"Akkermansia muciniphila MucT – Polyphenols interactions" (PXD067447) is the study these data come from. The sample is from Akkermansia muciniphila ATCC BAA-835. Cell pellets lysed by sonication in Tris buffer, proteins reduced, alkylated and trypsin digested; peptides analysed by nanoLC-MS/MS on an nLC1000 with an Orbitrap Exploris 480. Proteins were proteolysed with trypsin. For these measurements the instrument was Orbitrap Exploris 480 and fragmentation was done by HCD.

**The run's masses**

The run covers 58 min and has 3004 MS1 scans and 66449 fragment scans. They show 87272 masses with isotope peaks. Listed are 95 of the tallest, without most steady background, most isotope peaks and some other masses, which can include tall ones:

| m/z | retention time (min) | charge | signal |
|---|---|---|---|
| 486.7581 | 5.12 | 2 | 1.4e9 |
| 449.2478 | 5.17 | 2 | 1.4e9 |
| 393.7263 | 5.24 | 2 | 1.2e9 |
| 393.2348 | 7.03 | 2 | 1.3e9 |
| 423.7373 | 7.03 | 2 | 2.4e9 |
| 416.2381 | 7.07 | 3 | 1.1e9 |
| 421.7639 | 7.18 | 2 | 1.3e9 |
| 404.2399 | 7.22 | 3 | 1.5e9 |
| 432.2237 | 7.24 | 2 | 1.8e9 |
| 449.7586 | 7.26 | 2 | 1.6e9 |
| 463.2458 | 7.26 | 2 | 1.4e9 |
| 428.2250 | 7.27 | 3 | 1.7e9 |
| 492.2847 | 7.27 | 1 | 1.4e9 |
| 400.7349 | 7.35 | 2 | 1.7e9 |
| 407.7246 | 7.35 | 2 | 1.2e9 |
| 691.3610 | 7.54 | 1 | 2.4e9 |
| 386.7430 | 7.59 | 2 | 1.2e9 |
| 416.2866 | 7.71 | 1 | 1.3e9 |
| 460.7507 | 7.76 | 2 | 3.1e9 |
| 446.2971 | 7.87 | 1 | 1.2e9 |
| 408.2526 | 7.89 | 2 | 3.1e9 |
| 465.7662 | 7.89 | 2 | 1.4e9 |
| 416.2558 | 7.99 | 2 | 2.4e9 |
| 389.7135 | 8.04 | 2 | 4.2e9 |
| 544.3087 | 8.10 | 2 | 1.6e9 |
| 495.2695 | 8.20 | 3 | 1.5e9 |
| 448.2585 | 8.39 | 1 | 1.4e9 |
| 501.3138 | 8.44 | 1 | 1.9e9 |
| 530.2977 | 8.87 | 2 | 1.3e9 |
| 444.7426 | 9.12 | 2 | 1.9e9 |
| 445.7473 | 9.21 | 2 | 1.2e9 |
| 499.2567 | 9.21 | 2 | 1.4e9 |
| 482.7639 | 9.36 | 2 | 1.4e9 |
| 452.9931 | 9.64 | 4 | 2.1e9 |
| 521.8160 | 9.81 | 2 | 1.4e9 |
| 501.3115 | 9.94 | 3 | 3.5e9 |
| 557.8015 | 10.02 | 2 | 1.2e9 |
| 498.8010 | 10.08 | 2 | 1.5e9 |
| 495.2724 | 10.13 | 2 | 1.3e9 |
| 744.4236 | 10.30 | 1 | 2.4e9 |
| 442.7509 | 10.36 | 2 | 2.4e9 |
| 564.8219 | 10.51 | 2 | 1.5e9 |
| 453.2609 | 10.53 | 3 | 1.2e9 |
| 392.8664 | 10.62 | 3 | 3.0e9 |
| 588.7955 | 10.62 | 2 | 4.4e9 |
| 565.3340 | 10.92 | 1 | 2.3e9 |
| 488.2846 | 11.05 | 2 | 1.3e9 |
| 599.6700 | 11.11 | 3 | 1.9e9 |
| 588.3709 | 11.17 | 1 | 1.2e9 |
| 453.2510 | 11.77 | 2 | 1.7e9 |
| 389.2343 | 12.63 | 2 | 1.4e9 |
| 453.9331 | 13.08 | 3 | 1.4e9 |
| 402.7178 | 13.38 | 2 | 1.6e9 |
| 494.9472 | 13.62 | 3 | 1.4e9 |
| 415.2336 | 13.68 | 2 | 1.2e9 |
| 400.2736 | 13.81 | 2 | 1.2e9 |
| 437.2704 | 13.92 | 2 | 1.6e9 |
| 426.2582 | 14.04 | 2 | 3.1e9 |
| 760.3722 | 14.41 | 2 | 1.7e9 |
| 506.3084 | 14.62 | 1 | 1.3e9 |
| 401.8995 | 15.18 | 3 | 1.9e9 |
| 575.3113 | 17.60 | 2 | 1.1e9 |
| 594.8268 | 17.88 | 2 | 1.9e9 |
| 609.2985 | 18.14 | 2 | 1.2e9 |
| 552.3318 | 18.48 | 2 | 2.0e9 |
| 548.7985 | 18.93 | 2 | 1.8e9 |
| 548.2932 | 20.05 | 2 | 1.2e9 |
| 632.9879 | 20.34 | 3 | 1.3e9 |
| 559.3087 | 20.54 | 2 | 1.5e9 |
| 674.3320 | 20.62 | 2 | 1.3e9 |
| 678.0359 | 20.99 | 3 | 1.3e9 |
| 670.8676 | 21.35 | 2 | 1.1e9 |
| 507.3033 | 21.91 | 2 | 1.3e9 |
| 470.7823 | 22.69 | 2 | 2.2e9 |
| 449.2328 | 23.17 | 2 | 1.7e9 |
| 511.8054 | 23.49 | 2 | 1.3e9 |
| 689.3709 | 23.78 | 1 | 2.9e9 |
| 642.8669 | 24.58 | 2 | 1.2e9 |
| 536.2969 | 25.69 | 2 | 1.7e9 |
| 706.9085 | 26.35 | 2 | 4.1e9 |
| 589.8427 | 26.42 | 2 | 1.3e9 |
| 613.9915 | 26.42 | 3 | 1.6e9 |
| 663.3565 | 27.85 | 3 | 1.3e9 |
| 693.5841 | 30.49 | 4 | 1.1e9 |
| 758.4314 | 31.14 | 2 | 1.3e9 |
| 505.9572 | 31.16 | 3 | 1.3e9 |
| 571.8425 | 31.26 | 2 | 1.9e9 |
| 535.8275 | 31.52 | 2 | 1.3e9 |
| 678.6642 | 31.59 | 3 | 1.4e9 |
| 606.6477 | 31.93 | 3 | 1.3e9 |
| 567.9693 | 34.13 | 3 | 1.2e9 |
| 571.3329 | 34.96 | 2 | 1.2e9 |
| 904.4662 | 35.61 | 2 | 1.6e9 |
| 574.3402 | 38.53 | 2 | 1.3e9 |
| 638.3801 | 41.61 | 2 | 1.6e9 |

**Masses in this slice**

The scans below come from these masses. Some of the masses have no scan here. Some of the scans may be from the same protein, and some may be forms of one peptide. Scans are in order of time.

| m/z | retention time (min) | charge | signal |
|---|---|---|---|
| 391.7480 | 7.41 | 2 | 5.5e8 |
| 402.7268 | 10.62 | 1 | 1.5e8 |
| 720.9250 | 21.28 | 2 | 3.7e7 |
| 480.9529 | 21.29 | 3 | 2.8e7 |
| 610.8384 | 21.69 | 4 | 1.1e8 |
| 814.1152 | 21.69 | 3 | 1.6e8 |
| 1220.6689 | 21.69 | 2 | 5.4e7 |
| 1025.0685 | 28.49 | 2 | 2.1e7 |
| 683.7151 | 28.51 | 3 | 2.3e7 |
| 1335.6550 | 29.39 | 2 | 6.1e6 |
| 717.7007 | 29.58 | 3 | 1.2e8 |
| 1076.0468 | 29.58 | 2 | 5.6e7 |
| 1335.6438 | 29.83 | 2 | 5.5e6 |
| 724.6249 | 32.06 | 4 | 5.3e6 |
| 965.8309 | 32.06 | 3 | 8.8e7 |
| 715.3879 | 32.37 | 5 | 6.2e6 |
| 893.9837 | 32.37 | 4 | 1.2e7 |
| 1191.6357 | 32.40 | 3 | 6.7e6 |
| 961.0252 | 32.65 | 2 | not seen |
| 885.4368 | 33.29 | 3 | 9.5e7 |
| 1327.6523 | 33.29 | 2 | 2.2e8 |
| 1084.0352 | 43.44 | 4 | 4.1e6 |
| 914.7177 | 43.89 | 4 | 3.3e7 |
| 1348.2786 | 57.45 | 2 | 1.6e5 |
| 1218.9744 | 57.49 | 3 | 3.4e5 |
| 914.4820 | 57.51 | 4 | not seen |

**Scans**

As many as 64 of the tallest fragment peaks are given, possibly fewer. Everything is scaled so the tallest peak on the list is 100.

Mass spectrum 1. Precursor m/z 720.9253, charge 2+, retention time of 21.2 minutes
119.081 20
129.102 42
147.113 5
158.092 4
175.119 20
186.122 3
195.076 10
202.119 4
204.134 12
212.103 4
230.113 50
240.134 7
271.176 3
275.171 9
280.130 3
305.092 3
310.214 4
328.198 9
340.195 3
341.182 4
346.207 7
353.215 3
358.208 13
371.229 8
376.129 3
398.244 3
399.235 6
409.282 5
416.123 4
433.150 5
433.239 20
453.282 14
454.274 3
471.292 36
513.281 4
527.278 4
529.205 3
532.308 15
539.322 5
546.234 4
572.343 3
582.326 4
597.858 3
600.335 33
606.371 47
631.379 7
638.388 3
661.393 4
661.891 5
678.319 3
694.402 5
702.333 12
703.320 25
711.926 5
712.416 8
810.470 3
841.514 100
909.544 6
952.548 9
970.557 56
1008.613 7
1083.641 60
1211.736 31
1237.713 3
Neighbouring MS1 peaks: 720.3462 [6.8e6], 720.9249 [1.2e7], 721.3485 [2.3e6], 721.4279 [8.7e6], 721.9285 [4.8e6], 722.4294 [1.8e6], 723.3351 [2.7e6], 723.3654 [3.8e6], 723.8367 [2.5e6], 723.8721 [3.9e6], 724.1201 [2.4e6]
Labelled peaks:
- 147.113: y1 +K
- 204.134: y2 +G
- 275.171: y3 +A
- 346.207: y4 +A
- 433.239: y5 +S
- 532.308: y6 +V
- 631.379: y7 +V
- 841.514: y9 +PL
- 970.557: y10 +E
- 1083.641: y11 +L
- 1211.736: y12 +K
- 606.371: y12++
- 230.113: b2 +TQ
- 358.208: b3 +K
- 471.292: b4 +L
- 600.335: b5 +E
- 810.470: b7 +PL
- 909.544: b8 +V
- 1008.613: b9 +V
- 1237.713: b12 +SAA
- 129.102: y1-H2O
- 186.122: y2-H2O
- 328.198: y4-H2O
- 952.548: y10-H2O
- 597.858: y12-NH3++
- 661.393: y13-H2O++
- 661.891: y13-NH3++
- 212.103: b2-H2O
- 340.195: b3-H2O
- 341.182: b3-NH3
- 453.282: b4-H2O
- 582.326: b5-H2O
- 539.322: b10-H2O++
- 202.119: a2
- 572.343: a5
- 711.926: prec-H2O++
- 712.416: prec-NH3++
- 310.214: internal PLV
- 353.215: internal KLE-H2O
- 371.229: internal KLE
- 409.282: internal PLVV
Rank 1: TQKLEPLVVSAAGK (99%)
From: Sodium ion-translocating decarboxylase, beta subunit (Amuc_0204, B2UM99)

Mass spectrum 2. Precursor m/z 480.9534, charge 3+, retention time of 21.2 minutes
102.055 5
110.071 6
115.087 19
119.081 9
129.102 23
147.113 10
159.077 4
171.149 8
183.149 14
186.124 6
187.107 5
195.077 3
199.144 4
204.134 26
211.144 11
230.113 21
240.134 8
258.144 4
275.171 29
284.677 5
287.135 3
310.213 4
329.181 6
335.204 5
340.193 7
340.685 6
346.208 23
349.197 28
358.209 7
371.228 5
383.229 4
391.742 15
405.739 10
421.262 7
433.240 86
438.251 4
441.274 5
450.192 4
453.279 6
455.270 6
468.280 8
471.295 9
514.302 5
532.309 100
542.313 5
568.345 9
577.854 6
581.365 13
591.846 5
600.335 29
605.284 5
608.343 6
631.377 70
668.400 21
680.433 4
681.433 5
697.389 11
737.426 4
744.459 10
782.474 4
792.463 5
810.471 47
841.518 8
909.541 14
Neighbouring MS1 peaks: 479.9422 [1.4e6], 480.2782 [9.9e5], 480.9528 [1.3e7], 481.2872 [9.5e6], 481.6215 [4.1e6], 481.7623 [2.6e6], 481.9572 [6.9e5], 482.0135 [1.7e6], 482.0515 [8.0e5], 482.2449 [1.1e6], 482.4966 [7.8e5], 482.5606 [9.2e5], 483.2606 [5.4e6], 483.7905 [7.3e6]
The same neutral mass as scan 1, at another charge and at about the same time. The peaks in common include that scan's y1, y2, y3, y4, y5, y6, y7 and y9.
Labelled peaks:
- 147.113: y1 +K
- 204.134: y2 +G
- 275.171: y3 +A
- 346.208: y4 +A
- 433.240: y5 +S
- 532.309: y6 +V
- 631.377: y7 +V
- 744.459: y8 +L
- 841.518: y9 +P
- 421.262: y9++
- 230.113: b2 +TQ
- 358.209: b3 +K
- 471.295: b4 +L
- 600.335: b5 +E
- 697.389: b6 +P
- 349.197: b6++
- 810.471: b7 +L
- 405.739: b7++
- 909.541: b8 +V
- 455.270: b8++
- 129.102: y1-H2O
- 186.124: y2-H2O
- 187.107: y2-NH3
- 258.144: y3-NH3
- 329.181: y4-NH3
- 514.302: y6-H2O
- 453.279: b4-H2O
- 340.685: b6-NH3++
- 792.463: b7-H2O
- 782.474: a7
- 159.077: internal SA
- 171.149: internal VV-CO
- 183.149: internal PL-CO
- 199.144: internal VV
- 211.144: internal PL
- 287.135: internal SAAG
- 310.213: internal PLV
- 371.228: internal KLE
- 468.280: internal KLEP
- 102.055: imm E
Rank 1: TQKLEPLVVSAAGK (99%)
From: Sodium ion-translocating decarboxylase, beta subunit (Amuc_0204, B2UM99)

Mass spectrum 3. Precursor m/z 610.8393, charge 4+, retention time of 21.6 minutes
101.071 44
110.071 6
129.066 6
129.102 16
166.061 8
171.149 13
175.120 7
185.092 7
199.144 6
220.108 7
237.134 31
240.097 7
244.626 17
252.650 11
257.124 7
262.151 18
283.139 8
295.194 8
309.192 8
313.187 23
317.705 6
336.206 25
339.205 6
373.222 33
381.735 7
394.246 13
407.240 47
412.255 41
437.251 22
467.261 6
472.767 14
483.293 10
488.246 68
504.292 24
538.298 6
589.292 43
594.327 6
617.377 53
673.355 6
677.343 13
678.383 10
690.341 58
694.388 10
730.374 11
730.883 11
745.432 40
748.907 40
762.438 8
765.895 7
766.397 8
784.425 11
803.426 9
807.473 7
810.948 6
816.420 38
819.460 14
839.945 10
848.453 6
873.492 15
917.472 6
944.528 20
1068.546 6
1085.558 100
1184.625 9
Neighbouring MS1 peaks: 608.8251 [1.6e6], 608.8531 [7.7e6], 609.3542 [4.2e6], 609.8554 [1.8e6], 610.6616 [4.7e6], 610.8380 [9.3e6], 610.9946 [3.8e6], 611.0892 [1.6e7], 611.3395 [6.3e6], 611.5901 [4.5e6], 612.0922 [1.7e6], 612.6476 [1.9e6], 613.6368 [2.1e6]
Labelled peaks:
- 175.120: y1 +R
- 262.151: y2 +S
- 488.246: y4 +PE
- 244.626: y4++
- 589.292: y5 +T
- 690.341: y6 +T
- 803.426: y7 +L
- 917.472: y8 +N
- 1085.558: y10 +PA
- 1184.625: y11 +V
- 467.261: y13+++ +SK
- 748.907: y14++ +P
- 784.425: y15++ +A
- 848.453: y16++ +Q
- 237.134: b2 +VH
- 336.206: b3 +V
- 407.240: b4 +A
- 504.292: b5 +P
- 252.650: b5++
- 617.377: b6 +L
- 309.192: b6++
- 745.432: b7 +Q
- 373.222: b7++
- 873.492: b8 +Q
- 437.251: b8++
- 944.528: b9 +A
- 472.767: b9++
- 762.438: b15++
- 819.460: b16++ +N
- 839.945: y16-NH3++
- 810.948: b16-NH3++
- 185.092: internal PS
- 257.124: internal QQ
- 283.139: internal PAN
- 313.187: internal PSK
- 339.205: internal PLQ
- 412.255: internal PSKV
- 538.298: internal PLQQA
- 101.071: imm Q
- 110.071: imm H
Rank 1: VHVAPLQQAPSKVPANLTTPESR (99%)
From: Sodium ion-translocating decarboxylase, beta subunit (Amuc_0204, B2UM99)

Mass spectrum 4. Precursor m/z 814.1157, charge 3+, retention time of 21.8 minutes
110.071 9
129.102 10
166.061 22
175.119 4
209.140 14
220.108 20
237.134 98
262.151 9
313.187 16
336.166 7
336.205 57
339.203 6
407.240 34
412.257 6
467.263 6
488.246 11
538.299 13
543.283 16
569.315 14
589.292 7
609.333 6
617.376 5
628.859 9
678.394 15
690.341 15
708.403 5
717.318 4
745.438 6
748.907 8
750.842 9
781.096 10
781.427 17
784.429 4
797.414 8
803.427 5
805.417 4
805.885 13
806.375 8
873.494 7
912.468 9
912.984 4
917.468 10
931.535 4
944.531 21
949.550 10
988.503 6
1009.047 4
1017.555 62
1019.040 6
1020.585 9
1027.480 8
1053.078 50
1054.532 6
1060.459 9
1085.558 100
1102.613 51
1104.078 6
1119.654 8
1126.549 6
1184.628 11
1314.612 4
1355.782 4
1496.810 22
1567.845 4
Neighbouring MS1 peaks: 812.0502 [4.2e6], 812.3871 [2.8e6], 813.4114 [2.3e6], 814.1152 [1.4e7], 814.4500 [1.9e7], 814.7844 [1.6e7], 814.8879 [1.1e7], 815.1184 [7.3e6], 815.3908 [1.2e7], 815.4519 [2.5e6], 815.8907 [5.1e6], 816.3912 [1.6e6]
Same neutral mass as scan 3, at another charge and at about the same time. Recurring here: that scan's y5, y6, y7, y8, y10, y11, y14++ and y15++.
Labelled peaks:
- 175.119: y1 +R
- 262.151: y2 +S
- 488.246: y4 +PE
- 589.292: y5 +T
- 690.341: y6 +T
- 803.427: y7 +L
- 917.468: y8 +N
- 988.503: y9 +A
- 1085.558: y10 +P
- 543.283: y10++
- 1184.628: y11 +V
- 1496.810: y14 +PSK
- 748.907: y14++
- 1567.845: y15 +A
- 784.429: y15++
- 1017.555: y19++
- 1053.078: y20++ +A
- 1102.613: y21++ +V
- 781.096: y22+++ +H
- 237.134: b2 +VH
- 336.205: b3 +V
- 407.240: b4 +A
- 617.376: b6 +PL
- 745.438: b7 +Q
- 873.494: b8 +Q
- 944.531: b9 +A
- 628.859: b12++ +PSK
- 1355.782: b13 +V
- 678.394: b13++
- 1009.047: y19-NH3++
- 209.140: a2
- 313.187: internal PSK
- 339.203: internal PLQ
- 412.257: internal PSKV
- 467.263: internal PLQQ
- 538.299: internal PLQQA
- 110.071: imm H
- 781.427: y22+++ 13C
Rank 1: VHVAPLQQAPSKVPANLTTPESR (99%)
From: Sodium ion-translocating decarboxylase, beta subunit (Amuc_0204, B2UM99)

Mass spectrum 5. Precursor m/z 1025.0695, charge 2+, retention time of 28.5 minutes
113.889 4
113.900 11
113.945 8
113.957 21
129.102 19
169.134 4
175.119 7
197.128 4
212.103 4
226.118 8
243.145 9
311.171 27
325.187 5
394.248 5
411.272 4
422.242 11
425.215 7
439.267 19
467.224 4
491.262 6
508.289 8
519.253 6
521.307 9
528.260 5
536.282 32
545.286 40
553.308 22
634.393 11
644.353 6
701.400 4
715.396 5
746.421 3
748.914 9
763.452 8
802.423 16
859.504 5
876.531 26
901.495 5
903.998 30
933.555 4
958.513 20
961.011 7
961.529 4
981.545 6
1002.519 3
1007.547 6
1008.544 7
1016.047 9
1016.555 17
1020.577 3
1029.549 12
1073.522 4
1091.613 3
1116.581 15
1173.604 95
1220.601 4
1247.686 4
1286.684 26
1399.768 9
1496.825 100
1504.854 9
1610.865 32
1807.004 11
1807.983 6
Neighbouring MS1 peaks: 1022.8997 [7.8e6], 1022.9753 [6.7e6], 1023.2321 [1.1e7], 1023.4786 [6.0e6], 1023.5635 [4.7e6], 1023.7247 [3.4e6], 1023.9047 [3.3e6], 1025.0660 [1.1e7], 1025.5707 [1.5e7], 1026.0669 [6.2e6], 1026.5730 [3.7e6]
Labelled peaks:
- 175.119: y1 +R
- 545.286: y5
- 644.353: y6 +V
- 715.396: y7 +A
- 802.423: y8 +S
- 901.495: y9 +V
- 958.513: y10 +G
- 1029.549: y11 +A
- 1116.581: y12 +S
- 1173.604: y13 +G
- 1286.684: y14 +I
- 1399.768: y15 +L
- 1496.825: y16 +P
- 748.914: y16++
- 1610.865: y17 +N
- 1807.004: y19 +PV
- 903.998: y19++
- 961.011: y20++ +N
- 243.145: b2 +KN
- 439.267: b4 +PV
- 553.308: b5 +N
- 763.452: b7 +PL
- 876.531: b8 +I
- 933.555: b9 +G
- 1020.577: b10 +S
- 1091.613: b11 +A
- 1504.854: b16
- 528.260: y5-NH3
- 226.118: b2-NH3
- 422.242: b4-NH3
- 536.282: b5-NH3
- 746.421: b7-NH3
- 859.504: b8-NH3
- 411.272: a4
- 1016.555: prec-NH3++
- 169.134: internal PV-CO
- 197.128: internal PV
- 212.103: internal NP
- 311.171: internal NPV
- 325.187: internal NPL
- 425.215: internal NPVN
- 521.307: internal PVNPL
- 634.393: internal PVNPLI
Rank 1: KNPVNPLIGSAGVSAVPMAAR (99%)
From: Sodium ion-translocating decarboxylase, beta subunit (Amuc_0204, B2UM99)

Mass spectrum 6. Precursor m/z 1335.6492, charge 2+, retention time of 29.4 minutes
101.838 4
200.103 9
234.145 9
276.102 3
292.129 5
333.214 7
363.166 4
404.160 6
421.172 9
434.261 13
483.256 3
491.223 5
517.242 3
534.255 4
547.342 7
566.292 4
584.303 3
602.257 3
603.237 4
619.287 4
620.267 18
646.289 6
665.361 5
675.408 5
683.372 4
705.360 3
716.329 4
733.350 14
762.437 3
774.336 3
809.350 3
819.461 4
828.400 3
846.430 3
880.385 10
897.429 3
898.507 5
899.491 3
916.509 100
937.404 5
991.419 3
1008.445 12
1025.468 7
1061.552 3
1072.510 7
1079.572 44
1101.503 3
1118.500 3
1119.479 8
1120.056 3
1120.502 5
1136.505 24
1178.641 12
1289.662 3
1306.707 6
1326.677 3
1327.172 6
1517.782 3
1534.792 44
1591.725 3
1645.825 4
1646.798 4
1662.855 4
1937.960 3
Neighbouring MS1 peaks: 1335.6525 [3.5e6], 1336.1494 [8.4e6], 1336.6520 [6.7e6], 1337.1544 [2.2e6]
Labelled peaks:
- 234.145: y2 +SK
- 333.214: y3 +V
- 434.261: y4 +T
- 547.342: y5 +L
- 675.408: y6 +Q
- 762.437: y7 +S
- 819.461: y8 +G
- 916.509: y9 +P
- 1079.572: y10 +Y
- 1178.641: y11 +V
- 1306.707: y12 +Q
- 1534.792: y14 +PM
- 1662.855: y15 +Q
- 1937.960: y17 +M[Oxidation]Q
- 200.103: b2 +AQ
- 363.166: b3 +Y
- 491.223: b4 +Q
- 620.267: b5 +E
- 733.350: b6 +I
- 880.385: b7 +M[Oxidation]
- 1008.445: b8 +Q
- 1136.505: b9 +Q
- 1591.725: b13
- 898.507: y9-H2O
- 899.491: y9-NH3
- 1289.662: y12-NH3
- 1645.825: y15-NH3
- 602.257: b5-H2O
- 603.237: b5-NH3
- 716.329: b6-NH3
- 991.419: b8-NH3
- 1072.510: b9-CH4SO
- 1118.500: b9-H2O
- 1119.479: b9-NH3
- 705.360: a6
- 276.102: internal M[Oxidation]Q
- 292.129: internal QY
- 404.160: internal M[Oxidation]QQ
- 421.172: internal YQE
- 483.256: internal PGSQL
- 517.242: internal IM[Oxidation]QQ
- 534.255: internal YQEI
- 584.303: internal PGSQLT
- 619.287: internal PMQVY
Rank 1: AQYQEIM[Oxidation]QQPMQVYPGSQLTVSK (99%)
From: Sodium ion-translocating decarboxylase, beta subunit (Amuc_0204, B2UM99)

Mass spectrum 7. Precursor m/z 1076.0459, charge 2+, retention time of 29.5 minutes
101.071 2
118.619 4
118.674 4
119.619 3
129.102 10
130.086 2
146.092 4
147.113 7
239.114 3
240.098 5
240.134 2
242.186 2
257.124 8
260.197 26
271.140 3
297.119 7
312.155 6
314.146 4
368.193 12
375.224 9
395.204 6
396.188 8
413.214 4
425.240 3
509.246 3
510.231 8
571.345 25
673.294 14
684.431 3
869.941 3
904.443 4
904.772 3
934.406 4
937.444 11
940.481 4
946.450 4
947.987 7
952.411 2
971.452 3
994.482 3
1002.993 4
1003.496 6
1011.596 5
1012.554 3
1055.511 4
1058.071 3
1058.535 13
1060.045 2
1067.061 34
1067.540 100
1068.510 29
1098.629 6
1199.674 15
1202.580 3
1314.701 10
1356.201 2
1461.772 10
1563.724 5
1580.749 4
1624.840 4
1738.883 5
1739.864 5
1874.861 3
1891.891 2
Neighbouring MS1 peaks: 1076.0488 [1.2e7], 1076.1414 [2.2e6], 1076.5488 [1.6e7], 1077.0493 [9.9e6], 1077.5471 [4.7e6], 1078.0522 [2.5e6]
Labelled peaks:
- 147.113: y1 +K
- 260.197: y2 +L
- 375.224: y3 +D
- 571.345: y5 +PV
- 684.431: y6 +I
- 1011.596: y9 +GNR
- 1098.629: y10 +S
- 1199.674: y11 +T
- 1314.701: y12 +D
- 1461.772: y13 +F
- 1624.840: y14 +Y
- 1738.883: y15 +N
- 869.941: y15++
- 947.987: y17++ +GV
- 257.124: b2 +QQ
- 314.146: b3 +G
- 413.214: b4 +V
- 952.411: b8
- 1580.749: b14
- 1891.891: b17 +PVD
- 946.450: b17++
- 1002.993: b18++ +L
- 129.102: y1-H2O
- 130.086: y1-NH3
- 242.186: y2-H2O
- 1003.496: y18-NH3++
- 239.114: b2-H2O
- 240.098: b2-NH3
- 297.119: b3-NH3
- 395.204: b4-H2O
- 396.188: b4-NH3
- 509.246: b5-H2O
- 510.231: b5-NH3
- 673.294: b6-NH3
- 934.406: b8-H2O
- 1563.724: b14-NH3
- 1874.861: b17-NH3
- 937.444: b17-H2O++
- 994.482: b18-NH3++
- 101.071: a1
- 1067.540: prec-NH3++
- 271.140: internal GVN
- 312.155: internal PVD
- 425.240: internal IPVD
Rank 1: QQGVNYFDTSGNRIPVDLK (99%)
From: Sodium ion-translocating decarboxylase, beta subunit (Amuc_0204, B2UM99)

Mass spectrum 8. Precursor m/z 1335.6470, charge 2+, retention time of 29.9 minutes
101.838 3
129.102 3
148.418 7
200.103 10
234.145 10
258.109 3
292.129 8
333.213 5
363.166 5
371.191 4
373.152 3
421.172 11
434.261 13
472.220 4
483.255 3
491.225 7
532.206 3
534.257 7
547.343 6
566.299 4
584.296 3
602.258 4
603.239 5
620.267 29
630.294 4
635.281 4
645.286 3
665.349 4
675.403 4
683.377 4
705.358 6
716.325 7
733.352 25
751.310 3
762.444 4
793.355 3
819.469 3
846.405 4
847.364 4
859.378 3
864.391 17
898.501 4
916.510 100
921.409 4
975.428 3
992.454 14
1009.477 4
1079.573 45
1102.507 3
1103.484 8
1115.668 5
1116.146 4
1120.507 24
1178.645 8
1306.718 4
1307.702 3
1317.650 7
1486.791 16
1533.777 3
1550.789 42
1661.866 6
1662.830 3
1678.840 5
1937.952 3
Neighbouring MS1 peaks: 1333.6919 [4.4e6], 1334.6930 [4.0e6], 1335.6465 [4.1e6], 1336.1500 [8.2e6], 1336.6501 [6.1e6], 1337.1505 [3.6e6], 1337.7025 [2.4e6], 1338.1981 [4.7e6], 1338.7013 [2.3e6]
The same precursor as scan 6 and at about the same time. A modification may sit on another residue here, which would move the fragments between the two sites. Recurring here: scan 6's y3, y4, y5, y6, y9, y10, y11 and y17.
Labelled peaks:
- 234.145: y2 +SK
- 333.213: y3 +V
- 434.261: y4 +T
- 547.343: y5 +L
- 675.403: y6 +Q
- 916.510: y9 +PGS
- 1079.573: y10 +Y
- 1178.645: y11 +V
- 1550.789: y14 +PM[Oxidation]Q
- 1678.840: y15 +Q
- 1937.952: y17 +MQ
- 200.103: b2 +AQ
- 363.166: b3 +Y
- 491.225: b4 +Q
- 620.267: b5 +E
- 733.352: b6 +I
- 864.391: b7 +M
- 992.454: b8 +Q
- 1120.507: b9 +Q
- 129.102: y1-H2O
- 898.501: y9-H2O
- 1486.791: y14-CH4SO
- 602.258: b5-H2O
- 603.239: b5-NH3
- 716.325: b6-NH3
- 847.364: b7-NH3
- 975.428: b8-NH3
- 1102.507: b9-H2O
- 1103.484: b9-NH3
- 705.358: a6
- 258.109: internal QE
- 292.129: internal QY
- 371.191: internal QEI
- 373.152: internal QPM[Oxidation]
- 421.172: internal YQE
- 472.220: internal PM[Oxidation]QV
- 483.255: internal PGSQL
- 534.257: internal YQEI
Rank 1: AQYQEIMQQPM[Oxidation]QVYPGSQLTVSK (99%)
From: Sodium ion-translocating decarboxylase, beta subunit (Amuc_0204, B2UM99)

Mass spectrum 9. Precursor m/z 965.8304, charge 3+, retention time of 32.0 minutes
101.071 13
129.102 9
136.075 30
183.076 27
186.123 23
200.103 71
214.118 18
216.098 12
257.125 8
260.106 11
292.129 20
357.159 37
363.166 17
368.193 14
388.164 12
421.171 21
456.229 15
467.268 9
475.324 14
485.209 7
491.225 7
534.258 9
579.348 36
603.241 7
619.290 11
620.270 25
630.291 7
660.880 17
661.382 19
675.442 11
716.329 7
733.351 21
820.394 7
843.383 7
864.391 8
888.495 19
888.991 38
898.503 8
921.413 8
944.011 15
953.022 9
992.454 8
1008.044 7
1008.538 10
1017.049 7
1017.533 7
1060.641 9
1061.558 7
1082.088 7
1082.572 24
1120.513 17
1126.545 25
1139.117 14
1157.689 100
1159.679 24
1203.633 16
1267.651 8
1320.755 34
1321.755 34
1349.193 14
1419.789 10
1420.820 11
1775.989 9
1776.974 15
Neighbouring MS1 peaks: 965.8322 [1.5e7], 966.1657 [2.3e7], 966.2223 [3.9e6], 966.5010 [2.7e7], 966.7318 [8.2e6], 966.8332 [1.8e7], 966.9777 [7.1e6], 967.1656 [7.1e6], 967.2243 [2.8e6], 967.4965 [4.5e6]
Compared with scan 6, the neutral mass is about 225.19 Da heavier. Recurring here: that scan's b2, b3, b4, b5 and b6.
Labelled peaks:
- 475.324: y4
- 675.442: y6 +TV
- 1060.641: y10
- 1157.689: y11 +P
- 579.348: y11++
- 1320.755: y12 +Y
- 660.880: y12++
- 1775.989: y16
- 888.495: y16++
- 200.103: b2 +AQ
- 363.166: b3 +Y
- 491.225: b4 +Q
- 620.270: b5 +E
- 733.351: b6 +I
- 864.391: b7 +M
- 992.454: b8 +Q
- 1120.513: b9 +Q
- 129.102: y1-H2O
- 944.011: y17-NH3++
- 1008.044: y18-NH3++
- 183.076: b2-NH3
- 603.241: b5-NH3
- 716.329: b6-NH3
- 216.098: internal SQ
- 257.125: internal QQ
- 260.106: internal MQ
- 292.129: internal QY
- 357.159: internal QPM
- 388.164: internal MQQ
- 421.171: internal YQE
- 456.229: internal PMQV
- 534.258: internal YQEI
- 619.290: internal PMQVY
- 101.071: imm Q
- 136.075: imm Y
- 661.382: y12++ 13C
- 888.991: y16++ 13C
- 1008.538: y18-NH3++ 13C
- 1321.755: y12 13C
Rank 1: AQYQEIMQQPMQVYPGSQLTVSKIK (99%)
From: Sodium ion-translocating decarboxylase, beta subunit (Amuc_0204, B2UM99)

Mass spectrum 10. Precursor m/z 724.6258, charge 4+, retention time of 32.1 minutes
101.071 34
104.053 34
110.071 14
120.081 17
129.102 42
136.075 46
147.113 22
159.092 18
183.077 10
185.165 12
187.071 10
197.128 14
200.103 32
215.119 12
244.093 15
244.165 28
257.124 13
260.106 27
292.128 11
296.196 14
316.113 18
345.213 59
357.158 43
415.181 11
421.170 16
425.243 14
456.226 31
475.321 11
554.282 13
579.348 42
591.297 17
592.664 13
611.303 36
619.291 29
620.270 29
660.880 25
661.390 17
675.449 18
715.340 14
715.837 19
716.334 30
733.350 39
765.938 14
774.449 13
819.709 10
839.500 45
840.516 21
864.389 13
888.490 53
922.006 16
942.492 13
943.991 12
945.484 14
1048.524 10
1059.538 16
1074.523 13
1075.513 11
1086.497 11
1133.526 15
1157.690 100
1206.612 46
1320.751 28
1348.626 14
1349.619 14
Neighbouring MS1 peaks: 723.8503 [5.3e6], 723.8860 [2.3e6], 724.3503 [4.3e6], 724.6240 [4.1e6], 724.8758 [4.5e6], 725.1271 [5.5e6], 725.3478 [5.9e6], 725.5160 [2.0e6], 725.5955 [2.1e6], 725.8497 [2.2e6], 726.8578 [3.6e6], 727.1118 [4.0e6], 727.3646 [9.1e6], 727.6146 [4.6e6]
Same neutral mass as scan 9, in a different charge state and at about the same time. Shared peaks include that scan's b7, y4, y6, y11, y11++, y12, y12++ and y16++.
Labelled peaks:
- 147.113: y1 +K
- 475.321: y4 +SKI
- 675.449: y6 +TV
- 1157.690: y11
- 579.348: y11++
- 1320.751: y12 +Y
- 660.880: y12++
- 774.449: y14++ +QV
- 888.490: y16++ +PM
- 592.664: y16+++
- 200.103: b2 +AQ
- 620.270: b5 +YQE
- 733.350: b6 +I
- 864.389: b7 +M
- 129.102: y1-H2O
- 765.938: y14-NH3++
- 183.077: b2-NH3
- 715.340: b6-H2O
- 716.334: b6-NH3
- 257.124: internal QQ
- 260.106: internal MQ
- 292.128: internal QY
- 357.158: internal QPM
- 421.170: internal YQE
- 456.226: internal PMQV
- 619.291: internal PMQVY
- 101.071: imm Q
- 104.053: imm M
- 136.075: imm Y
Rank 1: AQYQEIMQQPMQVYPGSQLTVSKIK (90%)
From: Sodium ion-translocating decarboxylase, beta subunit (Amuc_0204, B2UM99)

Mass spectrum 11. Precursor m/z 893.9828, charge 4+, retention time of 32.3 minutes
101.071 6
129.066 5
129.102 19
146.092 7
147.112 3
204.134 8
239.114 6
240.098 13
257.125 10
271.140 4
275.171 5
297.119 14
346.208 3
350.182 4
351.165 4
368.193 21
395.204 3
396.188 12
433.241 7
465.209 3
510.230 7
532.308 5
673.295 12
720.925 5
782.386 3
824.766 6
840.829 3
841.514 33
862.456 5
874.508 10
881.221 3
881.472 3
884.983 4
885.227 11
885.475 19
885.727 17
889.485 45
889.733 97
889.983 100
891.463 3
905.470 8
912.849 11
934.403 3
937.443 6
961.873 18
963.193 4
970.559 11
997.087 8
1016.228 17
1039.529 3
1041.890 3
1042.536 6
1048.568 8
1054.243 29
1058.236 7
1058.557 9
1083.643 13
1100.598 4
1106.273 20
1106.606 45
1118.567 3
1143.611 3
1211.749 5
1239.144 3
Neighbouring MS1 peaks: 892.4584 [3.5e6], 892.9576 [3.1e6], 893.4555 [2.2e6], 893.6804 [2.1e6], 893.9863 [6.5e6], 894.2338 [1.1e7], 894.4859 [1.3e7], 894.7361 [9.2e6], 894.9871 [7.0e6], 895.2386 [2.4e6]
Against scan 2, the neutral mass is about 2132.06 Da heavier. Shared peaks include that scan's y1, y2, y3, y4, y5, y6 and y9.
Labelled peaks:
- 147.112: y1 +K
- 204.134: y2 +G
- 275.171: y3 +A
- 346.208: y4 +A
- 433.241: y5 +S
- 532.308: y6 +V
- 841.514: y9 +PLV
- 970.559: y10 +E
- 1083.643: y11 +L
- 1211.749: y12 +K
- 720.925: y14++ +TQ
- 997.087: y19++
- 840.829: y24+++
- 874.508: y25+++ +T
- 912.849: y26+++ +D
- 961.873: y27+++ +F
- 1016.228: y28+++ +Y
- 1054.243: y29+++ +N
- 1106.273: y31+++ +GV
- 257.125: b2 +QQ
- 129.102: y1-H2O
- 239.114: b2-H2O
- 240.098: b2-NH3
- 297.119: b3-NH3
- 395.204: b4-H2O
- 396.188: b4-NH3
- 510.230: b5-NH3
- 673.295: b6-NH3
- 934.403: b8-H2O
- 937.443: b17-H2O++
- 101.071: a1
- 889.485: prec-H2O++++
- 889.733: prec-NH3++++
- 129.066: internal AG
- 271.140: internal GVN
- 889.983: prec-NH3++++ 13C
- 1106.606: y31+++ 13C
Rank 1: QQGVNYFDTSGNRIPVDLKTQKLEPLVVSAAGK (99%)
From: Sodium ion-translocating decarboxylase, beta subunit (Amuc_0204, B2UM99)

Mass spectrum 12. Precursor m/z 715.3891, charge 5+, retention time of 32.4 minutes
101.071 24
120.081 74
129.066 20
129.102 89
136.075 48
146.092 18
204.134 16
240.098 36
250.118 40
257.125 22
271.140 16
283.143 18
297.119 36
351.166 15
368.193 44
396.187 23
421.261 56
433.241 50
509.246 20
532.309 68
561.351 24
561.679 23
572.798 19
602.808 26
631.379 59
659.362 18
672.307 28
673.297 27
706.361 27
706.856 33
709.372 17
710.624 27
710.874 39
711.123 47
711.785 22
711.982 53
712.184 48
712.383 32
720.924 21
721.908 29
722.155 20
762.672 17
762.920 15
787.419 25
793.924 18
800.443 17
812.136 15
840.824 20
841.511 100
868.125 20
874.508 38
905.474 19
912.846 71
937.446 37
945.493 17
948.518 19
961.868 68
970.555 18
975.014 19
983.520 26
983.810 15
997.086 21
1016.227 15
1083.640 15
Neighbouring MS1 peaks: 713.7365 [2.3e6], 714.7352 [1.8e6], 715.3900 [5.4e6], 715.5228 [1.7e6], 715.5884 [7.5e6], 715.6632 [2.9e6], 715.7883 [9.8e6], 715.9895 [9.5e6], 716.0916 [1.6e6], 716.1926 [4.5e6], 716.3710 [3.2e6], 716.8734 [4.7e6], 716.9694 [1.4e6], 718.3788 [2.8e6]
Same neutral mass as scan 11, at another charge and at about the same time. Recurring here: scan 11's y11, y14++, y19++, y24+++, y25+++, y26+++, y27+++ and y28+++.
Labelled peaks:
- 204.134: y2 +GK
- 433.241: y5 +SAA
- 532.309: y6 +V
- 631.379: y7 +V
- 841.511: y9 +PL
- 421.261: y9++
- 970.555: y10 +E
- 1083.640: y11 +L
- 720.924: y14++ +TQK
- 561.351: y16+++ +LK
- 997.086: y19++ +PVD
- 840.824: y24+++
- 874.508: y25+++ +T
- 912.846: y26+++ +D
- 961.868: y27+++ +F
- 1016.227: y28+++ +Y
- 257.125: b2 +QQ
- 129.102: y1-H2O
- 240.098: b2-NH3
- 297.119: b3-NH3
- 396.187: b4-NH3
- 509.246: b5-H2O
- 672.307: b6-H2O
- 673.297: b6-NH3
- 937.446: b17-H2O++
- 101.071: a1
- 711.785: prec-H2O^5
- 711.982: prec-NH3^5
- 129.066: internal AG
- 271.140: internal GVN
- 120.081: imm F
- 136.075: imm Y
- 712.184: prec-NH3^5 13C
- 712.383: prec-NH3^5 13C2
Rank 1: QQGVNYFDTSGNRIPVDLKTQKLEPLVVSAAGK (99%)
From: Sodium ion-translocating decarboxylase, beta subunit (Amuc_0204, B2UM99)

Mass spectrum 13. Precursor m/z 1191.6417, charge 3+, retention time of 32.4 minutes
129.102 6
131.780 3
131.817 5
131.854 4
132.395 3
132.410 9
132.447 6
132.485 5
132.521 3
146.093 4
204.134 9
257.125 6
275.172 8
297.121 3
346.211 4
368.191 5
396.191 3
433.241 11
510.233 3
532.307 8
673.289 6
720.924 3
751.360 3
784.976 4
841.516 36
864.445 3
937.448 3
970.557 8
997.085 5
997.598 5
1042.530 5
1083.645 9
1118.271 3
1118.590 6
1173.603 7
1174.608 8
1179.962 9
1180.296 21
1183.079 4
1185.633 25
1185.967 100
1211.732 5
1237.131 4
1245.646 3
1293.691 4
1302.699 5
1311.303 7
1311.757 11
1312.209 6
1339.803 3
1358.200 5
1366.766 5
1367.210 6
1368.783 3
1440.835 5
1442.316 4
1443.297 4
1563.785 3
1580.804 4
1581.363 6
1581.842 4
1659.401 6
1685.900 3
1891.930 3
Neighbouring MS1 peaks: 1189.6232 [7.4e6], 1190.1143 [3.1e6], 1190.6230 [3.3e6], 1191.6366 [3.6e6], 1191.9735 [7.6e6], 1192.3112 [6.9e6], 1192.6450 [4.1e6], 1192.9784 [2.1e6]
The same neutral mass as scan 11, in a different charge state and at about the same time. Recurring here: that scan's y5, y6, y9, y10, y11, y12, y14++ and y19++.
Labelled peaks:
- 204.134: y2 +GK
- 275.172: y3 +A
- 346.211: y4 +A
- 433.241: y5 +S
- 532.307: y6 +V
- 841.516: y9 +PLV
- 970.557: y10 +E
- 1083.645: y11 +L
- 1211.732: y12 +K
- 1339.803: y13 +Q
- 1440.835: y14 +T
- 720.924: y14++
- 784.976: y15++ +K
- 997.085: y19++
- 1368.783: y26++
- 1442.316: y27++ +F
- 257.125: b2 +QQ
- 1891.930: b17
- 1245.646: b22++
- 129.102: y1-H2O
- 297.121: b3-NH3
- 396.191: b4-NH3
- 510.233: b5-NH3
- 673.289: b6-NH3
- 937.448: b17-H2O++
- 1237.131: b22-NH3++
- 1293.691: b23-NH3++
- 1358.200: b24-NH3++
- 1185.633: prec-H2O+++
- 1185.967: prec-NH3+++
Rank 1: QQGVNYFDTSGNRIPVDLKTQKLEPLVVSAAGK (99%)
From: Sodium ion-translocating decarboxylase, beta subunit (Amuc_0204, B2UM99)

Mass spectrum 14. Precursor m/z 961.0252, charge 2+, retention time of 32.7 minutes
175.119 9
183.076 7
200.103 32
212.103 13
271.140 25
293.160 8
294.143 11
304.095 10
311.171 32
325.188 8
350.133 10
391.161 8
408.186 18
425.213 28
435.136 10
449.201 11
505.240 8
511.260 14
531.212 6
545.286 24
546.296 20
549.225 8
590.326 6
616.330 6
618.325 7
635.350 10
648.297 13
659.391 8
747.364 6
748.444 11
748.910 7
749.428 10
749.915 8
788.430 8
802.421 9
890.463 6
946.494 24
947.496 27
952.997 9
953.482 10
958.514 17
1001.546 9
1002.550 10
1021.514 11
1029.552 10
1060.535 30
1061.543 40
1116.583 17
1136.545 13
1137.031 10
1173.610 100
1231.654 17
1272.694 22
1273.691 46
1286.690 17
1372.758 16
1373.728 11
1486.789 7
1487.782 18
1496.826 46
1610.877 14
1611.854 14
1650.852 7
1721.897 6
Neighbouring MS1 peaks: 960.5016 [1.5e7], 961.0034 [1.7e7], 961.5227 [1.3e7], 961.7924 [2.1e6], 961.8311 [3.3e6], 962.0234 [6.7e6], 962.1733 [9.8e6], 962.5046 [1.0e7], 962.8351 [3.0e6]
Compared with scan 5, the neutral mass is about 128.09 Da lighter. The peaks in common include that scan's y10, y11, y12, y13, y14, y16, y16++ and y17. Shifted by that mass: that scan's b4 to 311.171 (b3 here), b5 to 425.213 (b4 here), b7 to 635.350 (b6 here).
Labelled peaks:
- 175.119: y1 +R
- 545.286: y5
- 802.421: y8 +SAV
- 958.514: y10 +GV
- 1029.552: y11 +A
- 1116.583: y12 +S
- 1173.610: y13 +G
- 1286.690: y14 +I
- 1496.826: y16 +PL
- 748.910: y16++
- 1610.877: y17 +N
- 212.103: b2 +NP
- 311.171: b3 +V
- 425.213: b4 +N
- 635.350: b6 +PL
- 293.160: b3-H2O
- 294.143: b3-NH3
- 408.186: b4-NH3
- 505.240: b5-NH3
- 618.325: b6-NH3
- 788.430: b8-NH3
- 946.494: b10-NH3
- 325.188: internal NPL
- 947.496: b10-NH3 13C
Rank 1: NPVNPLIGSAGVSAVPMAAR (99%)
From: Sodium ion-translocating decarboxylase, beta subunit (Amuc_0204, B2UM99)
Probably mixed in: AQAYDVVLNGTELGGGSIR (2+, m/z 960.50): b2 200.103, b3 271.140, y6 546.296, b6 648.297, b7 747.364, y11 1060.535, y13 1272.694, y15 1486.789

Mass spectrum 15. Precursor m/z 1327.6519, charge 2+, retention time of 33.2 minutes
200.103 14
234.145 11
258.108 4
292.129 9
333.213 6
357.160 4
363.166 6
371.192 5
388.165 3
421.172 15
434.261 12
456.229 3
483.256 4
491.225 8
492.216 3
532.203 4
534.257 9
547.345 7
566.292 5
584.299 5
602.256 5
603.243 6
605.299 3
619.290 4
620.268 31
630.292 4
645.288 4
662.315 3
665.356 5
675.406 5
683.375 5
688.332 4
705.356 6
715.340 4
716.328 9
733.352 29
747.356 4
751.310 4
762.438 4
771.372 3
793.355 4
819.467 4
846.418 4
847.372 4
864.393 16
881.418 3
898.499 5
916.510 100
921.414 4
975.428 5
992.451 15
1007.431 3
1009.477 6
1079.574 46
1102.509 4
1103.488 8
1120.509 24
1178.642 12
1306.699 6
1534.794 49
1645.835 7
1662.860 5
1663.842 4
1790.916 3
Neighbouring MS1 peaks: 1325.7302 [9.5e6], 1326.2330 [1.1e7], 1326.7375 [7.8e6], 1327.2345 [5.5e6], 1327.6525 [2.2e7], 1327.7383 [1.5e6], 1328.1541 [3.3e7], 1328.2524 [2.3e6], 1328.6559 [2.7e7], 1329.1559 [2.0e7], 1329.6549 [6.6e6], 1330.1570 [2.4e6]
Compared with scan 8, the neutral mass is about 15.99 Da lighter. Shared peaks include scan 8's y2, y3, y4, y5, y6, y9, y10 and y11. Shifted by that mass: that scan's y14 to 1534.794, y15 to 1662.860.
Labelled peaks:
- 234.145: y2 +SK
- 333.213: y3 +V
- 434.261: y4 +T
- 547.345: y5 +L
- 675.406: y6 +Q
- 762.438: y7 +S
- 916.510: y9 +PG
- 1079.574: y10 +Y
- 1178.642: y11 +V
- 1306.699: y12 +Q
- 1534.794: y14 +PM
- 1662.860: y15 +Q
- 1790.916: y16 +Q
- 200.103: b2 +AQ
- 363.166: b3 +Y
- 491.225: b4 +Q
- 620.268: b5 +E
- 733.352: b6 +I
- 864.393: b7 +M
- 992.451: b8 +Q
- 1120.509: b9 +Q
- 898.499: y9-H2O
- 1645.835: y15-NH3
- 602.256: b5-H2O
- 603.243: b5-NH3
- 715.340: b6-H2O
- 716.328: b6-NH3
- 847.372: b7-NH3
- 975.428: b8-NH3
- 1102.509: b9-H2O
- 1103.488: b9-NH3
- 705.356: a6
- 258.108: internal QE
- 292.129: internal QY
- 357.160: internal QPM
- 371.192: internal QEI
- 388.165: internal MQQ
- 421.172: internal YQE
- 456.229: internal PMQV
- 483.256: internal PGSQL
- 534.257: internal YQEI
- 619.290: internal PMQVY
Rank 1: AQYQEIMQQPMQVYPGSQLTVSK (99%)
From: Sodium ion-translocating decarboxylase, beta subunit (Amuc_0204, B2UM99)

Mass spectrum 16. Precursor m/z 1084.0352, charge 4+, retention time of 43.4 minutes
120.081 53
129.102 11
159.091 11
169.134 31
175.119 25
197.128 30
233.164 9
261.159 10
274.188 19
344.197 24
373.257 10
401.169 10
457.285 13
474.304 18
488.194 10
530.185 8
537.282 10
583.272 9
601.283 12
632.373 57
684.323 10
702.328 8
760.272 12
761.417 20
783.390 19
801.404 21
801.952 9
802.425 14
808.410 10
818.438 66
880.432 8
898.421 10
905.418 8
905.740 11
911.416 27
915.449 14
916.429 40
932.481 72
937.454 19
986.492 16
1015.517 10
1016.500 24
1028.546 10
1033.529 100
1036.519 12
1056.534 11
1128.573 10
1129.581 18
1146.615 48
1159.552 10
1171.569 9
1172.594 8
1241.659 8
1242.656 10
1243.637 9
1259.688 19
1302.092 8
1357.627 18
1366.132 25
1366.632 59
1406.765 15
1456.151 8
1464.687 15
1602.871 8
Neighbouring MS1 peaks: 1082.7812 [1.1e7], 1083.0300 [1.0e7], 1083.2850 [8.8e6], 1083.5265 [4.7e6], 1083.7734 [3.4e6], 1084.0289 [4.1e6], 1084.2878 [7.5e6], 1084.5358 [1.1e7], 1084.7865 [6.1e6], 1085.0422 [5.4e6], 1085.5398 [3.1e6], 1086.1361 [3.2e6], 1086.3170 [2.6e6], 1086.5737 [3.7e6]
Labelled peaks:
- 175.119: y1 +R
- 274.188: y2 +V
- 373.257: y3 +V
- 474.304: y4 +T
- 632.373: y6 +GT
- 761.417: y7 +E
- 818.438: y8 +G
- 932.481: y9 +N
- 1033.529: y10 +T
- 1146.615: y11 +L
- 1259.688: y12 +L
- 1406.765: y13 +F
- 1602.871: y15 +PV
- 801.952: y15++
- 401.169: b4
- 488.194: b5 +S
- 601.283: b6 +L
- 702.328: b7 +T
- 801.404: b8 +V
- 916.429: b9 +D
- 986.492: b18++
- 1366.132: b25++
- 915.449: y9-NH3
- 1015.517: y10-H2O
- 1016.500: y10-NH3
- 1129.581: y11-NH3
- 1242.656: y12-NH3
- 583.272: b6-H2O
- 684.323: b7-H2O
- 783.390: b8-H2O
- 898.421: b9-H2O
- 169.134: internal PV-CO
- 197.128: internal PV
- 233.164: internal FL-CO
- 261.159: internal FL
- 344.197: internal PVF
- 457.285: internal PVFL
- 120.081: imm F
- 1366.632: b25++ 13C
Rank 1: LGDDSLTVDPNLKDFQNVTEDNGNEPVFLLTNGEGTTVVR (99%)
From: Sodium ion-translocating decarboxylase, beta subunit (Amuc_0204, B2UM99)

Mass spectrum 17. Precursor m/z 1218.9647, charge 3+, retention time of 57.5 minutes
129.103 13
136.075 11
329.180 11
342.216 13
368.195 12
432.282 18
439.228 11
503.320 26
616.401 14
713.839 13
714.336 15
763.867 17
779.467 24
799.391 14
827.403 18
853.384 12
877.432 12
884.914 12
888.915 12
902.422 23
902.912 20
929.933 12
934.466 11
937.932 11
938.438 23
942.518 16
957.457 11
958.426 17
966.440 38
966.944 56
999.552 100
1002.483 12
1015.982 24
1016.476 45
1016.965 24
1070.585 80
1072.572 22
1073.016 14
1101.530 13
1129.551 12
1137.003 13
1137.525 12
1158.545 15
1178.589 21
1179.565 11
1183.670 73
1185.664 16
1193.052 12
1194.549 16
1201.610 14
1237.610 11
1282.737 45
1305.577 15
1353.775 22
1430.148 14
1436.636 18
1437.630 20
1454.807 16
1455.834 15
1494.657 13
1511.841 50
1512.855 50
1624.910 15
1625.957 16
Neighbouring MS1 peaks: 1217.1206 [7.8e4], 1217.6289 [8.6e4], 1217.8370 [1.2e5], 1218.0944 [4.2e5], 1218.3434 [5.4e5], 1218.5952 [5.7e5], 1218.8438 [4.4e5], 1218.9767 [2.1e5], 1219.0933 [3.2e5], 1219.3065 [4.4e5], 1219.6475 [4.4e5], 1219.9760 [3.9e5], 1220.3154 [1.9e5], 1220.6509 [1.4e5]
Labelled peaks:
- 432.282: y4
- 503.320: y5 +A
- 616.401: y6 +I
- 779.467: y7 +Y
- 942.518: y8 +Y
- 999.552: y9 +G
- 1070.585: y10 +A
- 1183.670: y11 +I
- 1282.737: y12 +V
- 1353.775: y13 +A
- 1454.807: y14 +T
- 1511.841: y15 +G
- 1624.910: y16 +I
- 853.384: b7
- 966.440: b8 +L
- 1305.577: b11 +MHA
- 1436.636: b12 +M
- 902.422: b16++
- 937.932: b17++ +A
- 1015.982: b19++ +GV
- 129.103: y1-H2O
- 329.180: internal GTAV
- 368.195: internal GPNV
- 439.228: internal PNVAG
- 136.075: imm Y
- 938.438: b17++ 13C
- 1016.476: b19++ 13C
- 1437.630: b12 13C
- 1512.855: y15 13C
Rank 1: YDPSNYLLMHAMGPNVAGVIGTAVIAGYYIATLAK (99%)
From: Sodium ion-translocating decarboxylase, beta subunit (Amuc_0204, B2UM99)

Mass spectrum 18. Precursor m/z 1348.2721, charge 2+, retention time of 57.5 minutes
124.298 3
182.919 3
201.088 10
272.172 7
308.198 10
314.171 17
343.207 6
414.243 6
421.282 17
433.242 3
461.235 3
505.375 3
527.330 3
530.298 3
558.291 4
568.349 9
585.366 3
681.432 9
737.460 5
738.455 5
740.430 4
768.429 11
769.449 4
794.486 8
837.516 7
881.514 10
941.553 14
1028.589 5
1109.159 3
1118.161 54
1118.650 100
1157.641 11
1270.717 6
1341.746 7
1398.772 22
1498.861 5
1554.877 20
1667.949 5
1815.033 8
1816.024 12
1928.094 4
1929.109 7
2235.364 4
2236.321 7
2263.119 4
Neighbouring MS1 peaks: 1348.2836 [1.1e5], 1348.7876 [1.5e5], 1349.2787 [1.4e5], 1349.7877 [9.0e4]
Labelled peaks:
- 272.172: y2 +PR
- 343.207: y3 +A
- 414.243: y4 +A
- 527.330: y5 +L
- 737.460: y7 +PL
- 794.486: y8 +G
- 941.553: y9 +F
- 1157.641: y11 +TD
- 1270.717: y12 +L
- 1341.746: y13 +A
- 1398.772: y14 +G
- 1554.877: y16 +GV
- 1667.949: y17 +L
- 1815.033: y18 +F
- 1928.094: y19 +I
- 1118.161: y22++ +PPI
- 201.088: b2 +AE
- 314.171: b3 +I
- 461.235: b4 +F
- 558.291: b5 +P
- 768.429: b7 +PI
- 881.514: b8 +I
- 1028.589: b9 +F
- 740.430: y15-H2O++
- 1109.159: y22-H2O++
- 433.242: a4
- 530.298: a5
- 308.198: internal PPI
- 421.282: internal PPII
- 568.349: internal PPIIF
- 681.432: internal PPIIFL
- 1816.024: y18 13C
- 1929.109: y19 13C
Rank 1: AEIFPPIIFLGVGALTDFGPLLAAPR (99%)
From: Sodium ion-translocating decarboxylase, beta subunit (Amuc_0204, B2UM99)

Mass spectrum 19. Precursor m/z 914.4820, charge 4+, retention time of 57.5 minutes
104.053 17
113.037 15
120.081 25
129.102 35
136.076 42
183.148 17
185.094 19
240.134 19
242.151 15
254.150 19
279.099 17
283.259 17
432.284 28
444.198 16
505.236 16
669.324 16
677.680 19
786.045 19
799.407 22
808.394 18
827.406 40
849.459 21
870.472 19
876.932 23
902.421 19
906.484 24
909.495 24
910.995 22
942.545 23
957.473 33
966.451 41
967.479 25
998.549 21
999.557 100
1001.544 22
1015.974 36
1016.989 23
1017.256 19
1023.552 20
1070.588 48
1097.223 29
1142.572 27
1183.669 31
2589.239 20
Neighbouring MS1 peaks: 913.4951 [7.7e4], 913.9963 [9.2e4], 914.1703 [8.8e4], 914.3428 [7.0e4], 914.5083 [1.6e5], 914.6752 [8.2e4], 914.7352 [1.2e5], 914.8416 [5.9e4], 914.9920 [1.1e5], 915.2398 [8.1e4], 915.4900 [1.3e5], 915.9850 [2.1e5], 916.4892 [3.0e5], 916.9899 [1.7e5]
Same neutral mass as scan 17, in a different charge state and at about the same time. Recurring here: that scan's b8, b16++, b19++, y4, y9, y10 and y11.
Labelled peaks:
- 432.284: y4
- 942.545: y8
- 999.557: y9 +G
- 1070.588: y10 +A
- 1183.669: y11 +I
- 279.099: b2 +YD
- 966.451: b8
- 902.421: b16++
- 1015.974: b19++ +AGV
- 129.102: y1-H2O
- 242.151: internal IAG
- 104.053: imm M
- 136.076: imm Y
Rank 1: YDPSNYLLMHAMGPNVAGVIGTAVIAGYYIATLAK (90%)
From: Sodium ion-translocating decarboxylase, beta subunit (Amuc_0204, B2UM99)

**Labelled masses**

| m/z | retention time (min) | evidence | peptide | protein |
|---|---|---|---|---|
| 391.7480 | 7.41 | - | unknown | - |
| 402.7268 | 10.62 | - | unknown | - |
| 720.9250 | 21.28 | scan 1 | TQKLEPLVVSAAGK | Sodium ion-translocating decarboxylase, beta subunit (B2UM99) |
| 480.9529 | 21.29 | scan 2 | TQKLEPLVVSAAGK | Sodium ion-translocating decarboxylase, beta subunit (B2UM99) |
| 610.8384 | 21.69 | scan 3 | VHVAPLQQAPSKVPANLTTPESR | Sodium ion-translocating decarboxylase, beta subunit (B2UM99) |
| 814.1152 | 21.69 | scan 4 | VHVAPLQQAPSKVPANLTTPESR | Sodium ion-translocating decarboxylase, beta subunit (B2UM99) |
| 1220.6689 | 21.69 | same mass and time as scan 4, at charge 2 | VHVAPLQQAPSKVPANLTTPESR | Sodium ion-translocating decarboxylase, beta subunit (B2UM99) |
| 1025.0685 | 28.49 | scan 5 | KNPVNPLIGSAGVSAVPMAAR | Sodium ion-translocating decarboxylase, beta subunit (B2UM99) |
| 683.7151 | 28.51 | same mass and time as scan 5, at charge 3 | KNPVNPLIGSAGVSAVPMAAR | Sodium ion-translocating decarboxylase, beta subunit (B2UM99) |
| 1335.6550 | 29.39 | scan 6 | AQYQEIM[Oxidation]QQPMQVYPGSQLTVSK | Sodium ion-translocating decarboxylase, beta subunit (B2UM99) |
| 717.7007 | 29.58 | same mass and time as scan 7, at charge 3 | QQGVNYFDTSGNRIPVDLK | Sodium ion-translocating decarboxylase, beta subunit (B2UM99) |
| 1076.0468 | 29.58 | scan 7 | QQGVNYFDTSGNRIPVDLK | Sodium ion-translocating decarboxylase, beta subunit (B2UM99) |
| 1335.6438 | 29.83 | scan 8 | AQYQEIMQQPM[Oxidation]QVYPGSQLTVSK | Sodium ion-translocating decarboxylase, beta subunit (B2UM99) |
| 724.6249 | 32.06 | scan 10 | AQYQEIMQQPMQVYPGSQLTVSKIK | Sodium ion-translocating decarboxylase, beta subunit (B2UM99) |
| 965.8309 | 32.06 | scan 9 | AQYQEIMQQPMQVYPGSQLTVSKIK | Sodium ion-translocating decarboxylase, beta subunit (B2UM99) |
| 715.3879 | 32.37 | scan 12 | QQGVNYFDTSGNRIPVDLKTQKLEPLVVSAAGK | Sodium ion-translocating decarboxylase, beta subunit (B2UM99) |
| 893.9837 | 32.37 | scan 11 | QQGVNYFDTSGNRIPVDLKTQKLEPLVVSAAGK | Sodium ion-translocating decarboxylase, beta subunit (B2UM99) |
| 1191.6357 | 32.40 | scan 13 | QQGVNYFDTSGNRIPVDLKTQKLEPLVVSAAGK | Sodium ion-translocating decarboxylase, beta subunit (B2UM99) |
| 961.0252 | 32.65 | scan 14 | NPVNPLIGSAGVSAVPMAAR | Sodium ion-translocating decarboxylase, beta subunit (B2UM99) |
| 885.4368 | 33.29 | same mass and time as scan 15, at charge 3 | AQYQEIMQQPMQVYPGSQLTVSK | Sodium ion-translocating decarboxylase, beta subunit (B2UM99) |
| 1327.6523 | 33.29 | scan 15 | AQYQEIMQQPMQVYPGSQLTVSK | Sodium ion-translocating decarboxylase, beta subunit (B2UM99) |
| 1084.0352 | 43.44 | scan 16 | LGDDSLTVDPNLKDFQNVTEDNGNEPVFLLTNGEGTTVVR | Sodium ion-translocating decarboxylase, beta subunit (B2UM99) |
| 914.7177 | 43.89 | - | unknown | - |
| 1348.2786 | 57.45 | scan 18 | AEIFPPIIFLGVGALTDFGPLLAAPR | Sodium ion-translocating decarboxylase, beta subunit (B2UM99) |
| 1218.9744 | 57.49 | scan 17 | YDPSNYLLMHAMGPNVAGVIGTAVIAGYYIATLAK | Sodium ion-translocating decarboxylase, beta subunit (B2UM99) |
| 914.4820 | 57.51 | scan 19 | YDPSNYLLMHAMGPNVAGVIGTAVIAGYYIATLAK | Sodium ion-translocating decarboxylase, beta subunit (B2UM99) |

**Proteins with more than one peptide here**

- Scans 1, 2, 3, 4, 5, 6, 7, 8, 9, 10, 11, 12, 13, 14, 15, 16, 17, 18 and 19: 11 peptides of Sodium ion-translocating decarboxylase, beta subunit (Amuc_0204, B2UM99). These scans cover residues 95-142, 158-230, 260-285, 491-511 and 520-554 of its 554 residues.